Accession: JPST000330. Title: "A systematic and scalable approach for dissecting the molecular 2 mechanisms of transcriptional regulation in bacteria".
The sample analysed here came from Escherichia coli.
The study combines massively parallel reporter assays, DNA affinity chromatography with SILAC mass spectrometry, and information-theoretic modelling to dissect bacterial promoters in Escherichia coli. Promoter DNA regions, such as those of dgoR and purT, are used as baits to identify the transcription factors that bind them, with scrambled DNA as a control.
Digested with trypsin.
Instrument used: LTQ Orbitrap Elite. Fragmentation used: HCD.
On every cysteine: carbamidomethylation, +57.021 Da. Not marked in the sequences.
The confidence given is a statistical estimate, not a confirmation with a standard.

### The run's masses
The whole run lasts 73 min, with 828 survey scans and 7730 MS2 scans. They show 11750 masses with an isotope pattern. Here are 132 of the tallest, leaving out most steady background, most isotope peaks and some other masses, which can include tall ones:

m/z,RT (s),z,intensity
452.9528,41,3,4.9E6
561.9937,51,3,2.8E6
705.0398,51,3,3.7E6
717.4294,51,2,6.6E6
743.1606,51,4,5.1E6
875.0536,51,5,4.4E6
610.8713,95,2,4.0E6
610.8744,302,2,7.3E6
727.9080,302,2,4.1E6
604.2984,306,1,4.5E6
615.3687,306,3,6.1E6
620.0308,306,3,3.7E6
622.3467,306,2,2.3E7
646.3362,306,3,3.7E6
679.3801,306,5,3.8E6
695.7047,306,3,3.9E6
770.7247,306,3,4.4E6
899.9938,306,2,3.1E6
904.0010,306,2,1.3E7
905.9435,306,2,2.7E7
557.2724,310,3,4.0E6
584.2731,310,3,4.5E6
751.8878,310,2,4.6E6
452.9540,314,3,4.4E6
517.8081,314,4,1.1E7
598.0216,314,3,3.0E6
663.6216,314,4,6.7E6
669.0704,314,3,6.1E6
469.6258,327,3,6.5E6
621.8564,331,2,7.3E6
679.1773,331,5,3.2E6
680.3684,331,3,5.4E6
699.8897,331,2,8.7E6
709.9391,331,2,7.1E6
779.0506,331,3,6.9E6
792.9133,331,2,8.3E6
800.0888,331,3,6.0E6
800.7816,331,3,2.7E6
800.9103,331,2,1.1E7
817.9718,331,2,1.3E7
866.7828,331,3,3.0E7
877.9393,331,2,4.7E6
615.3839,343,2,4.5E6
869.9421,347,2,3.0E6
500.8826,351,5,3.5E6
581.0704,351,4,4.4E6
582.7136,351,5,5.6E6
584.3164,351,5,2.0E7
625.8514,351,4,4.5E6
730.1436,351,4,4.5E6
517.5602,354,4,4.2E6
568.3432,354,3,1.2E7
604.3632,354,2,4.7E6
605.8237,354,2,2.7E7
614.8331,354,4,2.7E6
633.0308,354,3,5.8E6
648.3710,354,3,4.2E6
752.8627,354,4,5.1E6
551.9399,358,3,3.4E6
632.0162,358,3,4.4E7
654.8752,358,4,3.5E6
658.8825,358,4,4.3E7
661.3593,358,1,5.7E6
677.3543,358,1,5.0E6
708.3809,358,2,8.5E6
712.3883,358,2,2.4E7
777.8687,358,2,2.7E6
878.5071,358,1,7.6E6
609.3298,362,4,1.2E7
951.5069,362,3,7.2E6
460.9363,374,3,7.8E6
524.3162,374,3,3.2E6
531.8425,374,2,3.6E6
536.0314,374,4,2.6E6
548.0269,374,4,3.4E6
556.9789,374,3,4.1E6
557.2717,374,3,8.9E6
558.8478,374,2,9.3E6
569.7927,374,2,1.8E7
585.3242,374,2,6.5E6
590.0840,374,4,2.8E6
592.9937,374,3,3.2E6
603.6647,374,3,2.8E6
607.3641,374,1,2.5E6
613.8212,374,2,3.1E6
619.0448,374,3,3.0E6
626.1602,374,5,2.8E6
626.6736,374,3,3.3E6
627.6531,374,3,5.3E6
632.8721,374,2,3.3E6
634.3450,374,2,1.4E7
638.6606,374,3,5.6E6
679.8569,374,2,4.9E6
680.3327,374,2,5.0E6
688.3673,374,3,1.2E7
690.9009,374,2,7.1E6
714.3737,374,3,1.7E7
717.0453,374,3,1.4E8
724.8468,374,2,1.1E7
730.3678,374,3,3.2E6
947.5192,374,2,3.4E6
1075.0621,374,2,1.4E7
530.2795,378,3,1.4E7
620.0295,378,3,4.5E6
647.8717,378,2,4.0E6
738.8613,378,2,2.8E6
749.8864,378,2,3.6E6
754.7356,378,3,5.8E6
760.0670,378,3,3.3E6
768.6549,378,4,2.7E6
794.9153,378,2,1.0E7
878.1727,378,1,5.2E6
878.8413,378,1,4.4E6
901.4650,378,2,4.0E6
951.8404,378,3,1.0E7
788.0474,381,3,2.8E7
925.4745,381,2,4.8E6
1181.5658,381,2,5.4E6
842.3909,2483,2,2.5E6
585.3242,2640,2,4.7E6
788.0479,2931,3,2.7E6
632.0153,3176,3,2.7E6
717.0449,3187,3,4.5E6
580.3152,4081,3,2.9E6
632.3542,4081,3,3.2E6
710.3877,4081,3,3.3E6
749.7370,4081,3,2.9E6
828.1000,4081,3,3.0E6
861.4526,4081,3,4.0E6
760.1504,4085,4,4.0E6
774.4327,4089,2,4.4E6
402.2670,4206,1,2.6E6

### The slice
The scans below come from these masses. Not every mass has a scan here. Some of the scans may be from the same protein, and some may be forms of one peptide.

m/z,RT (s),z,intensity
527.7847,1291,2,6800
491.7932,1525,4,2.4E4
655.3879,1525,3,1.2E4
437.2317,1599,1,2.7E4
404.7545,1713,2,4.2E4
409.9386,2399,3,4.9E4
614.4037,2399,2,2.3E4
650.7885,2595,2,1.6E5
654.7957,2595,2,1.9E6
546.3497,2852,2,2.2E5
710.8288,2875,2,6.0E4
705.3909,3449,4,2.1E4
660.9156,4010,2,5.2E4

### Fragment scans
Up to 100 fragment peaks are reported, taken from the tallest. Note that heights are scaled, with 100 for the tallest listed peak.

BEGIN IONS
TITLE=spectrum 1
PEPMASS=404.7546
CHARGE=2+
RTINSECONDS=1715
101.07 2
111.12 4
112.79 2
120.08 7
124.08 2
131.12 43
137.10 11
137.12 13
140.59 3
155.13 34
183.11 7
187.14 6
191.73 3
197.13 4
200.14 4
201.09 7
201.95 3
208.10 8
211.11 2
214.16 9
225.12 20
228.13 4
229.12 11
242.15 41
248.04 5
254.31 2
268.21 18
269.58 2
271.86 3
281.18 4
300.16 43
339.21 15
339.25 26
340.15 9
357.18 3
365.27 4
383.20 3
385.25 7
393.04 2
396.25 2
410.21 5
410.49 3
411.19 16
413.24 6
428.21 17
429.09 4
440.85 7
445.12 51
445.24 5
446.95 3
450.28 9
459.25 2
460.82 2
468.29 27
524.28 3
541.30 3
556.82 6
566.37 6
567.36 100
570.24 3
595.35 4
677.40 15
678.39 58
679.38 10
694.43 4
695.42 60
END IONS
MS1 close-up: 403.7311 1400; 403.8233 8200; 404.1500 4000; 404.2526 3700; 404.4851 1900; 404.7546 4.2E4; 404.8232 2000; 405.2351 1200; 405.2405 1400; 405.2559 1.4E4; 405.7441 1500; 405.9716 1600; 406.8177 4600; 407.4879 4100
Best candidate: LQVEAIK(+8)
Match probability: 0.99
From: Aspartate carbamoyltransferase regulatory chain (pyrI, P0A7F5)
Explained peaks: {"101.07": "Q immonium", "137.12": "y1-H2O+", "155.13": "y1+", "200.14": "int. QV-CO", "201.09": "int. EA", "211.11": "int. VE-H2O", "214.16": "a2+", "225.12": "b2-NH3+", "228.13": "int. QV", "229.12": "int. VE", "242.15": "b2+", "268.21": "y2+", "300.16": "int. VEA", "339.21": "y6-H2O++", "339.25": "y3+", "357.18": "int. QVE", "396.25": "precursor-NH3++", "413.24": "int. VEAI", "428.21": "int. QVEA", "450.28": "y4-H2O+", "468.29": "y4+", "541.30": "b5+", "567.36": "y5+", "677.40": "y6-H2O+", "678.39": "y6-NH3+", "695.42": "y6+"}

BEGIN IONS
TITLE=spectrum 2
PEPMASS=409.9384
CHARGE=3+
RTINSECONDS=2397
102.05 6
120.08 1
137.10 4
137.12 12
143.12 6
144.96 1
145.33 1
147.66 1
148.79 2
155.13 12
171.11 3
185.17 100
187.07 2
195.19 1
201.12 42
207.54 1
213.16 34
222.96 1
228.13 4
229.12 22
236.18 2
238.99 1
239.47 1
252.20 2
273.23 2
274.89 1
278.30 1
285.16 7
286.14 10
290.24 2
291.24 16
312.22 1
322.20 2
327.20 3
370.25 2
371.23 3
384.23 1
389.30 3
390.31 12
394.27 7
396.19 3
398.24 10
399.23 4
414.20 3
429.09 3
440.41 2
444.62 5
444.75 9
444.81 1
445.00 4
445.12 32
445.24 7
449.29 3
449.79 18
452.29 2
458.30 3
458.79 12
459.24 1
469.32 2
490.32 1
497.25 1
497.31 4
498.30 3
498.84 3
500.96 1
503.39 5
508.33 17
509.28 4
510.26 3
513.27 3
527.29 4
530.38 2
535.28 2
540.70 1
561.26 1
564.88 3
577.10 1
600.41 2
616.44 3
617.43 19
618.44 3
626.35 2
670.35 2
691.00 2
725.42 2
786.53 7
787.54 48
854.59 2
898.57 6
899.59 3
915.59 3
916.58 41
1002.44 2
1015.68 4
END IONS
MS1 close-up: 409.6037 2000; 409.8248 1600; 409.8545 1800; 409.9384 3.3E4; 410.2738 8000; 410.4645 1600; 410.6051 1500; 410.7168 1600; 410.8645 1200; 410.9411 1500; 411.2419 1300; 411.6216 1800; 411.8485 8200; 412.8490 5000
Best candidate: VIVEGINLVK(+8)K(+8)
Match probability: 0.99
From: Large ribosomal subunit protein uL24 (rplX, P60625)
Explained peaks: {"102.05": "E immonium", "137.12": "y1-H2O+", "143.12": "int. GI-CO", "155.13": "y1+", "171.11": "int. GI", "185.17": "a2+", "187.07": "int. EG", "201.12": "int. VE-CO", "213.16": "b2+", "228.13": "int. IN", "229.12": "int. VE", "236.18": "int. VK(+8)", "252.20": "y4++", "273.23": "y2-H2O+", "285.16": "int. GIN", "286.14": "int. VEG", "291.24": "y2+", "327.20": "int. NLV", "390.31": "y3+", "394.27": "y7++", "398.24": "int. GINL", "414.20": "int. EGIN", "449.79": "y8-H2O++", "458.79": "y8++", "498.30": "b5+", "503.39": "y4+", "508.33": "y9++", "617.43": "y5+", "725.42": "b7+", "787.54": "y7+", "898.57": "y8-H2O+", "916.58": "y8+"}

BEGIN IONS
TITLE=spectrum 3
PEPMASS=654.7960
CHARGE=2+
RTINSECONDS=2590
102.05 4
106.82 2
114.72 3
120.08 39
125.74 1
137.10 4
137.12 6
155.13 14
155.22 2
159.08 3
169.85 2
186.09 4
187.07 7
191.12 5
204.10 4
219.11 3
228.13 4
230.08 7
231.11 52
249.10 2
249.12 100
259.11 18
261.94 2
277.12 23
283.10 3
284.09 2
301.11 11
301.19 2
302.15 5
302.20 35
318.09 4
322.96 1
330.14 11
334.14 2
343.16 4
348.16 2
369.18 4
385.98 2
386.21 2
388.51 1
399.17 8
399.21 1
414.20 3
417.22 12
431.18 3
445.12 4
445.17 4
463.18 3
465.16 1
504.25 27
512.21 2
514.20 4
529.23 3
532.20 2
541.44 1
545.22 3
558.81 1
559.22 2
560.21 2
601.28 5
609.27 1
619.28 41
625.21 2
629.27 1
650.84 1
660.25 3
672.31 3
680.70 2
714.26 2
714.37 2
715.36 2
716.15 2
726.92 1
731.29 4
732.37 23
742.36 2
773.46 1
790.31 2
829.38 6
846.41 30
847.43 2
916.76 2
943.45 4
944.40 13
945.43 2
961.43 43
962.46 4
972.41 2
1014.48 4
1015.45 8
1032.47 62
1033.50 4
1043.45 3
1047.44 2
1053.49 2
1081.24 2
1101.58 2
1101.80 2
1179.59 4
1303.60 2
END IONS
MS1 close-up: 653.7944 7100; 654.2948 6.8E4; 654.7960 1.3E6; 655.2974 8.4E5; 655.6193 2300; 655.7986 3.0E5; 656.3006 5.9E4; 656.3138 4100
Best candidate: EFADNLDSDFK(+8)
Match probability: 0.99
From: Small ribosomal subunit protein uS3 (rpsC, P0A7V5)
Explained peaks: {"102.05": "a1+", "120.08": "F immonium", "137.12": "y1-H2O+", "155.13": "y1+", "159.08": "int. AD-CO", "187.07": "int. AD", "191.12": "int. FA-CO", "219.11": "int. FA", "228.13": "int. NL", "230.08": "int. DN", "249.12": "a2+", "259.11": "b2-H2O+", "277.12": "b2+", "301.11": "int. ADN", "302.20": "y2+", "318.09": "int. DSD", "330.14": "b3-H2O+", "334.14": "int. FAD", "343.16": "int. DNL", "348.16": "b3+", "399.21": "y3-H2O+", "414.20": "int. ADNL", "417.22": "y3+", "431.18": "int. LDSD", "445.17": "b4-H2O+", "463.18": "b4+", "465.16": "int. DSDF", "504.25": "y4+", "559.22": "b5-H2O+", "601.28": "y5-H2O+", "619.28": "y5+", "732.37": "y6+", "829.38": "y7-NH3+", "846.41": "y7+", "944.40": "y8-NH3+", "961.43": "y8+", "1015.45": "y9-NH3+", "1032.47": "y9+"}

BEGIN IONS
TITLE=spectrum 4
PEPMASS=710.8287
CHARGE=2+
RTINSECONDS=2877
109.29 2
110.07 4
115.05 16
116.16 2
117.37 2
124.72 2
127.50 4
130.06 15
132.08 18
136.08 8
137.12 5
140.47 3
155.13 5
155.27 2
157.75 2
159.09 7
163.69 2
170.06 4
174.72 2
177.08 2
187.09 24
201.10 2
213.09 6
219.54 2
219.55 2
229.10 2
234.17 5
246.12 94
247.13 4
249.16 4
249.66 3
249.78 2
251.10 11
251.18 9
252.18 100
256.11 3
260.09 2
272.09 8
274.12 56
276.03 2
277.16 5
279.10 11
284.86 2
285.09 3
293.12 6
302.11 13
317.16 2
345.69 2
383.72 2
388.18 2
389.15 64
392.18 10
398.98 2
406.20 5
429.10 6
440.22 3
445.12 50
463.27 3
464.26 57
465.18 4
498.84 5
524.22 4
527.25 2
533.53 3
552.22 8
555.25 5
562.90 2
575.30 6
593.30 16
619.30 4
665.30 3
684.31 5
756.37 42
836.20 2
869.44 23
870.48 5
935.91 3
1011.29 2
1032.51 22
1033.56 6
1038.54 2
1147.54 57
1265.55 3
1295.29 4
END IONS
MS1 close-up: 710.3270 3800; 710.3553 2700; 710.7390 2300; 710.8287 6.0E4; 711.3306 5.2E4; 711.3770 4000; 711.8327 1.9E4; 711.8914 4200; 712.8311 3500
Best candidate: SWDYLYEPDPK(+8)
Match probability: 0.99
From: ATP synthase gamma chain (atpG, P0ABA8)
Explained peaks: {"136.08": "Y immonium", "137.12": "y1-H2O+", "155.13": "y1+", "159.09": "W immonium", "213.09": "int. PD", "234.17": "y2-H2O+", "246.12": "a2+", "249.16": "int. YL-CO", "251.10": "int. DY-CO", "252.18": "y2+", "256.11": "b2-H2O+", "274.12": "b2+", "277.16": "int. YL", "279.10": "int. DY", "293.12": "int. YE", "302.11": "int. WD", "389.15": "b3+", "392.18": "int. DYL", "440.22": "int. YLY", "464.26": "y4+", "593.30": "y5+", "756.37": "y6+", "869.44": "y7+", "1032.51": "y8+", "1147.54": "y9+"}

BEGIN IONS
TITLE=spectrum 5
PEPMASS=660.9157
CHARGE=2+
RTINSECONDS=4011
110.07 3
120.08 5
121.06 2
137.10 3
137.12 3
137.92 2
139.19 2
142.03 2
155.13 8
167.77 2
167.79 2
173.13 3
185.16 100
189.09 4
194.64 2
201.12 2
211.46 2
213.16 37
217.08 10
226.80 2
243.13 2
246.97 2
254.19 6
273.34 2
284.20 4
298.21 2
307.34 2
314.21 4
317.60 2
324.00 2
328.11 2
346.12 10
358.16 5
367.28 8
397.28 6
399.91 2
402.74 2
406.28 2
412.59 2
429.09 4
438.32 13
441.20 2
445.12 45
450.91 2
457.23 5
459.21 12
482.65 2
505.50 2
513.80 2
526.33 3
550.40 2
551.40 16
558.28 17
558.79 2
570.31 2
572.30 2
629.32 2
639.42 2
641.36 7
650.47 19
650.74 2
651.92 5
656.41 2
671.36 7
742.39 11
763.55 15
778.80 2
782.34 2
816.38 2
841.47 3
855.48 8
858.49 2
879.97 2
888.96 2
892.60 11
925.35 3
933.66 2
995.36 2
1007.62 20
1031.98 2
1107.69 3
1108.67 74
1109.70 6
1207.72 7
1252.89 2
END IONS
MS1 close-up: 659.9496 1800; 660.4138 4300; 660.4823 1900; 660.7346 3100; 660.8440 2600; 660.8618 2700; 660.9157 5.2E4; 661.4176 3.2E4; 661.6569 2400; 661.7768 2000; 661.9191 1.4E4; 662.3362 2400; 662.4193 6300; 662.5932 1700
Best candidate: LVTDELVIALVK(+8)
Match probability: 0.99
From: Adenylate kinase (adk, P69442)
Explained peaks: {"137.12": "y1-H2O+", "155.13": "y1+", "173.13": "int. VT-CO", "185.16": "a2+", "189.09": "int. TD-CO", "201.12": "int. VT", "213.16": "b2+", "217.08": "int. TD", "243.13": "int. EL", "254.19": "y2+", "284.20": "int. VIA", "298.21": "int. IAL", "314.21": "b3+", "346.12": "int. TDE", "358.16": "int. DEL", "367.28": "y3+", "397.28": "int. LVIA", "438.32": "y4+", "457.23": "int. DELV", "459.21": "int. TDEL", "551.40": "y5+", "558.28": "b5+", "650.47": "y6+", "651.92": "precursor-H2O++", "671.36": "b6+", "763.55": "y7+", "892.60": "y8+", "1007.62": "y9+", "1108.67": "y10+"}

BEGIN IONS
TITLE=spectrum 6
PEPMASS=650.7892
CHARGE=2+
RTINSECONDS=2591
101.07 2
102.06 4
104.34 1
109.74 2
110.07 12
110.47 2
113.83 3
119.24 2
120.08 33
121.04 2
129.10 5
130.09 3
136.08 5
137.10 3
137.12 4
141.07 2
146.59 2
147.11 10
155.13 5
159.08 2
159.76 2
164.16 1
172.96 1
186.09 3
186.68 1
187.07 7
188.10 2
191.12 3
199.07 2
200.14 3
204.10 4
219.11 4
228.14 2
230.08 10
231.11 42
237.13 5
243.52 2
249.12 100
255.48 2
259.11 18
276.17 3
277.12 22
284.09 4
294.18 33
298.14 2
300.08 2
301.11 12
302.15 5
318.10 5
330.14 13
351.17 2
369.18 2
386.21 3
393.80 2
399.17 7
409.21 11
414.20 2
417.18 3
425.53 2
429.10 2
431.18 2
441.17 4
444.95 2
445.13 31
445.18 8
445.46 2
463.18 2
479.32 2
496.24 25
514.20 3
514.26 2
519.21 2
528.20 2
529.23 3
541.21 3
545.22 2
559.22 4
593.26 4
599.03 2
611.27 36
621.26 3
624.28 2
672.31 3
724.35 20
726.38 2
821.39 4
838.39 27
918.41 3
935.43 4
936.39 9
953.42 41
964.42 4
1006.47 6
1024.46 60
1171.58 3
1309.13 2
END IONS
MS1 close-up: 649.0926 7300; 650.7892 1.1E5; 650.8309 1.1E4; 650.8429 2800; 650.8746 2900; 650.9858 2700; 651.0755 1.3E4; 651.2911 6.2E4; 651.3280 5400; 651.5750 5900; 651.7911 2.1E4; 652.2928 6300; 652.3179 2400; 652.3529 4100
Relative to scan 3, this peptide measures about 8.01 Da lighter. Shared peaks include that scan's b2+ and b4+. Shifted by that mass: that scan's y1+ to 147.11, y2+ to 294.18, y3+ to 409.21, y4+ to 496.24, y5+ to 611.27.
Best candidate: EFADNLDSDFK
Match probability: 0.99
From: Small ribosomal subunit protein uS3 (rpsC, P0A7V5)
Explained peaks: {"102.06": "a1+", "120.08": "F immonium", "129.10": "y1-H2O+", "130.09": "y1-NH3+", "147.11": "y1+", "159.08": "int. AD-CO", "187.07": "int. AD", "191.12": "int. FA-CO", "200.14": "int. NL-CO", "219.11": "int. FA", "228.14": "int. NL", "230.08": "int. DN", "249.12": "a2+", "259.11": "b2-H2O+", "276.17": "y2-H2O+", "277.12": "b2+", "294.18": "y2+", "301.11": "int. ADN", "330.14": "b3-H2O+", "409.21": "y3+", "463.18": "b4+", "496.24": "y4+", "611.27": "y5+", "724.35": "y6+", "838.39": "y7+", "936.39": "y8-NH3+", "953.42": "y8+", "1024.46": "y9+"}

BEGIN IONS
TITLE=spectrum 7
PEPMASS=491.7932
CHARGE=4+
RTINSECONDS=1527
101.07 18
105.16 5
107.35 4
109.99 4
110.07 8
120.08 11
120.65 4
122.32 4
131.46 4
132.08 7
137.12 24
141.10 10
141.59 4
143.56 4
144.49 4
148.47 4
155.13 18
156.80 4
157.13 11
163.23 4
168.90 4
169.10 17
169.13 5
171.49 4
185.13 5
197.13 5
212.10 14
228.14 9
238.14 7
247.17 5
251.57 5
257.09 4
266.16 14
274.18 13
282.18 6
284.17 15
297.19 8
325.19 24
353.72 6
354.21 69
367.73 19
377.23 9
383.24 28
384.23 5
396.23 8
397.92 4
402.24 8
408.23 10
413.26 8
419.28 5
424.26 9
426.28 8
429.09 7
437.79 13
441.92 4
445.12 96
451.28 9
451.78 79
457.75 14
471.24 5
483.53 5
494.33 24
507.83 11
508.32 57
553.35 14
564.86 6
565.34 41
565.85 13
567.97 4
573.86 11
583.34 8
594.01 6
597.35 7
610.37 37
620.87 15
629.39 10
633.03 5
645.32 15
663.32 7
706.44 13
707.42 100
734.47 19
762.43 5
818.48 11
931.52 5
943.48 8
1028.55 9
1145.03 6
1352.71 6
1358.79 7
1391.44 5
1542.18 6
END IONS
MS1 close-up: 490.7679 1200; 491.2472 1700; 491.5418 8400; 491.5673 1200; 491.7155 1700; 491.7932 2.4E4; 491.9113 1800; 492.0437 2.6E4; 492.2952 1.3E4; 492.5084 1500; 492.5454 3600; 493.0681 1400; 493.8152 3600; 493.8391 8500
Best candidate: K(+8)HQK(+8)PVPALNQPGGIVEK(+8)
Match probability: 0.99
From: Large ribosomal subunit protein uL24 (rplX, P60625)
Explained peaks: {"101.07": "Q immonium", "110.07": "H immonium", "137.12": "y1-H2O+", "141.10": "int. PA-CO", "155.13": "y1+", "157.13": "int. AL-CO", "169.10": "int. PA", "169.13": "int. PV-CO", "185.13": "int. AL", "197.13": "int. PV", "212.10": "int. PGG", "228.14": "int. LN", "266.16": "y2-H2O+", "274.18": "b2+", "282.18": "int. PAL", "284.17": "y2+", "325.19": "int. PGGI", "354.21": "y7++", "367.73": "b6++", "377.23": "b10+++", "383.24": "y3+", "384.23": "b3-H2O+", "396.23": "int. PALN", "402.24": "b3+", "451.78": "b8++", "508.32": "b9++", "553.35": "y5+", "565.34": "b10++", "610.37": "y6+", "620.87": "b11-NH3++", "707.42": "y7+", "734.47": "b6+", "931.52": "y9-H2O+"}

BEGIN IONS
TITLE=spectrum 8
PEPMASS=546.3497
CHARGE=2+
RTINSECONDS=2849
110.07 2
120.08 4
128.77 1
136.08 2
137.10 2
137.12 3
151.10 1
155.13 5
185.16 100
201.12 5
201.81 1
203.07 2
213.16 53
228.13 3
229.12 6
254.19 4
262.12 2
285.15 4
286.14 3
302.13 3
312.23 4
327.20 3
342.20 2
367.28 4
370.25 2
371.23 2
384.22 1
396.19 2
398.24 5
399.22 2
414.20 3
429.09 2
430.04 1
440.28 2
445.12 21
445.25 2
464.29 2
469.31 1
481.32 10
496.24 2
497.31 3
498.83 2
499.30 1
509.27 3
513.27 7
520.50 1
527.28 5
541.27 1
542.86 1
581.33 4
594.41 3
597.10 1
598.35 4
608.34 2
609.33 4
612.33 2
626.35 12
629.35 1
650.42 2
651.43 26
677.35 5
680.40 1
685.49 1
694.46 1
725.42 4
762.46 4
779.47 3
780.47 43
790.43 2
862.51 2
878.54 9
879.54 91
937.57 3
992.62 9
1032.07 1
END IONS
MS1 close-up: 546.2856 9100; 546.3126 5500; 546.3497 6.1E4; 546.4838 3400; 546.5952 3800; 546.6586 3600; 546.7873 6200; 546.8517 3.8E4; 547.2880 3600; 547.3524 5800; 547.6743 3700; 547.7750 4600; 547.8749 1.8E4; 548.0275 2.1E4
Against scan 2, the neutral mass is about 136.11 Da lighter. Shared peaks include scan 2's b2+, b7+ and y1+. Moved by the same mass: that scan's y3+ to 254.19 (y2+ here), y4+ to 367.28 (y3+ here), y5+ to 481.32 (y4+ here), y7+ to 651.43 (y6+ here), y8+ to 780.47 (y7+ here).
Best candidate: VIVEGINLVK(+8)
Match probability: 0.99
From: Large ribosomal subunit protein uL24 (rplX, P60625)
Explained peaks: {"137.12": "y1-H2O+", "155.13": "y1+", "185.16": "a2+", "201.12": "int. VE-CO", "213.16": "b2+", "228.13": "int. IN", "229.12": "int. VE", "254.19": "y2+", "285.15": "int. GIN", "286.14": "int. VEG", "312.23": "b3+", "327.20": "int. NLV", "342.20": "int. IVE", "367.28": "y3+", "398.24": "int. GINL", "399.22": "int. IVEG", "414.20": "int. EGIN", "440.28": "y8++", "464.29": "y4-NH3+", "481.32": "y4+", "594.41": "y5+", "651.43": "y6+", "725.42": "b7+", "762.46": "y7-H2O+", "780.47": "y7+", "862.51": "y8-NH3+", "879.54": "y8+", "937.57": "b9+", "992.62": "y9+"}

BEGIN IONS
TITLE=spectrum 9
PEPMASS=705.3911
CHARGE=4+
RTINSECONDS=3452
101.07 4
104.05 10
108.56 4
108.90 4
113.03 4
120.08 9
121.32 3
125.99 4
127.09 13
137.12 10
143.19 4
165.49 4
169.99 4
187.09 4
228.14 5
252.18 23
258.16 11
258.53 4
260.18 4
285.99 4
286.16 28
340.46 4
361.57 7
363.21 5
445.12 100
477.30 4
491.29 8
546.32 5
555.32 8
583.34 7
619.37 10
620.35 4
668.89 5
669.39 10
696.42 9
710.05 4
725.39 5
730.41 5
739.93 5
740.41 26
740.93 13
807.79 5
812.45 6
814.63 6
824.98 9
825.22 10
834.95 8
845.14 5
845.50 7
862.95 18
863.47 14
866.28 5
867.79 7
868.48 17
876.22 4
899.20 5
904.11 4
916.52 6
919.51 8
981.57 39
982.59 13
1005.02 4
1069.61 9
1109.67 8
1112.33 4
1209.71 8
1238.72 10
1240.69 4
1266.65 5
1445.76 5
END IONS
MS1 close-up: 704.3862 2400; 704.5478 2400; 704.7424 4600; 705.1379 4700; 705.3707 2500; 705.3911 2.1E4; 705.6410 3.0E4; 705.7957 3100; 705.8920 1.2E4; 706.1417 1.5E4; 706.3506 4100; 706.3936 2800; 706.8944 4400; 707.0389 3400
Best candidate: VWIFK(+8)GEILGGMAAVEQPEK(+8)PAAQPK(+8)
Match probability: 0.90
From: Small ribosomal subunit protein uS3 (rpsC, P0A7V5)
Explained peaks: {"101.07": "Q immonium", "104.05": "M immonium", "120.08": "F immonium", "137.12": "y1-H2O+", "228.14": "int. LGG", "252.18": "y2+", "258.16": "a2+", "286.16": "b2+", "363.21": "y3-NH3+", "491.29": "b8++", "546.32": "b4+", "555.32": "y10++", "619.37": "y6+", "740.41": "y14++", "845.14": "y24+++", "862.95": "y17++", "868.48": "b7+", "919.51": "y18++", "981.57": "b8+"}

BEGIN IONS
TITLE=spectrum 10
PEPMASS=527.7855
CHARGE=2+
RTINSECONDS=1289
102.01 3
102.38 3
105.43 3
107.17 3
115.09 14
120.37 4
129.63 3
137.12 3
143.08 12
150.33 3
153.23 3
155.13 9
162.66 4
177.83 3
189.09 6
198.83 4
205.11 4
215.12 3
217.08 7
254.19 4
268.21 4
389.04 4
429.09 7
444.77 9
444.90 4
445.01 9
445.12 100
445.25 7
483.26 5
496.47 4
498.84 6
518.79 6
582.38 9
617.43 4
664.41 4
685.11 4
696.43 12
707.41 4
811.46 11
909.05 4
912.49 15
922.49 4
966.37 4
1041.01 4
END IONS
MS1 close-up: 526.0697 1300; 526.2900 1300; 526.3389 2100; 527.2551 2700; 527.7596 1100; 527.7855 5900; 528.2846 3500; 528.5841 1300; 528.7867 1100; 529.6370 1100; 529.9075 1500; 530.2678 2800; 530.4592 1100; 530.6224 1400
Best candidate: AATDNGGSLIK(+8)
Match probability: 0.70
From: ATP synthase gamma chain (atpG, P0ABA8), if the peptide is right
Explained peaks: {"115.09": "a2+", "137.12": "y1-H2O+", "143.08": "b2+", "155.13": "y1+", "268.21": "y2+", "483.26": "y10-H2O++", "518.79": "precursor-H2O++", "582.38": "y6+", "912.49": "y9+"}

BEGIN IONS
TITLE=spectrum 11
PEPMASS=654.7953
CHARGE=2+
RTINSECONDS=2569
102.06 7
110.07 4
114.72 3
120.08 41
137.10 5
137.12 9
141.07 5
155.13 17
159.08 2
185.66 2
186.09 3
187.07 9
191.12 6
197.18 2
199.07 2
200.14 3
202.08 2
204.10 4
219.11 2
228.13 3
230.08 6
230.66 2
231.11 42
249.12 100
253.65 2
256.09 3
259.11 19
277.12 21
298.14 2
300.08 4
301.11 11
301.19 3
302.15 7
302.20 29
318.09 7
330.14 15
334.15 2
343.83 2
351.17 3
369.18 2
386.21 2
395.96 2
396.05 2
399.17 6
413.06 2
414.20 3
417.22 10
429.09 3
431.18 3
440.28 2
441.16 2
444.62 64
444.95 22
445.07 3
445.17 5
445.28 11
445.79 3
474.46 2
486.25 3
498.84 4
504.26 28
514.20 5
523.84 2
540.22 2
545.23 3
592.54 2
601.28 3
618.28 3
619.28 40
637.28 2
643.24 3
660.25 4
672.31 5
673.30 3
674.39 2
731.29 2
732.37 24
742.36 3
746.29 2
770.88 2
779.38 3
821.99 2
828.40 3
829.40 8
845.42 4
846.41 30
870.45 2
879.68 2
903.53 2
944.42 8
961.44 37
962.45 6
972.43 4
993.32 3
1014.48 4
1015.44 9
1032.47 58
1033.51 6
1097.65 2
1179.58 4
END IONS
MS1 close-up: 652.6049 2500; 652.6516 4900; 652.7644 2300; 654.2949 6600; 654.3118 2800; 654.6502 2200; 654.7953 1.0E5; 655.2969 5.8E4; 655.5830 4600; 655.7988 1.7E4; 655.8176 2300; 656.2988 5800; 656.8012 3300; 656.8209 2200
The same precursor as scan 3 and at about the same time. Shared peaks include that scan's y2+, y3+, y4+, y5+, y6+, y7+, y8+ and y9+.
Best candidate: EFADNLDSDFK(+8)
Match probability: 0.99
From: Small ribosomal subunit protein uS3 (rpsC, P0A7V5)
Explained peaks: {"102.06": "a1+", "120.08": "F immonium", "137.12": "y1-H2O+", "155.13": "y1+", "159.08": "int. AD-CO", "187.07": "int. AD", "191.12": "int. FA-CO", "200.14": "int. NL-CO", "202.08": "int. DN-CO", "219.11": "int. FA", "228.13": "int. NL", "230.08": "int. DN", "249.12": "a2+", "259.11": "b2-H2O+", "277.12": "b2+", "300.08": "int. DSD-H2O", "301.11": "int. ADN", "302.20": "y2+", "318.09": "int. DSD", "330.14": "b3-H2O+", "417.22": "y3+", "431.18": "int. LDSD", "445.17": "b4-H2O+", "504.26": "y4+", "619.28": "y5+", "732.37": "y6+", "828.40": "y7-H2O+", "846.41": "y7+", "944.42": "y8-NH3+", "961.44": "y8+", "1015.44": "y9-NH3+", "1032.47": "y9+"}

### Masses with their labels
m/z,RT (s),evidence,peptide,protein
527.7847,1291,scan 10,AATDNGGSLIK(+8) (uncertain),"atpG, if the peptide is right"
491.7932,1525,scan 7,K(+8)HQK(+8)PVPALNQPGGIVEK(+8),rplX
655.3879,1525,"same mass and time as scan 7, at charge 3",K(+8)HQK(+8)PVPALNQPGGIVEK(+8),rplX
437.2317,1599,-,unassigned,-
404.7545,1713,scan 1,LQVEAIK(+8),pyrI
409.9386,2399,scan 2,VIVEGINLVK(+8)K(+8),rplX
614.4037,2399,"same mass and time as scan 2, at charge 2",VIVEGINLVK(+8)K(+8),rplX
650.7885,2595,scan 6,EFADNLDSDFK,rpsC
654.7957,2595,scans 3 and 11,EFADNLDSDFK(+8),rpsC
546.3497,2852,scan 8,VIVEGINLVK(+8),rplX
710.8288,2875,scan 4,SWDYLYEPDPK(+8),atpG
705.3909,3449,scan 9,VWIFK(+8)GEILGGMAAVEQPEK(+8)PAAQPK(+8),rpsC
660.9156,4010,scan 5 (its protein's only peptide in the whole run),LVTDELVIALVK(+8),adk (rests on one peptide)

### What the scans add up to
- Scans 2, 7 and 8: 3 peptides of Large ribosomal subunit protein uL24 (rplX, P60625). These scans cover residues 34-61 of its 104 residues.
- Scans 3, 6, 9 and 11: 2 peptides of Small ribosomal subunit protein uS3 (rpsC, P0A7V5). These scans cover residues 28-38 and 200-225 of its 233 residues.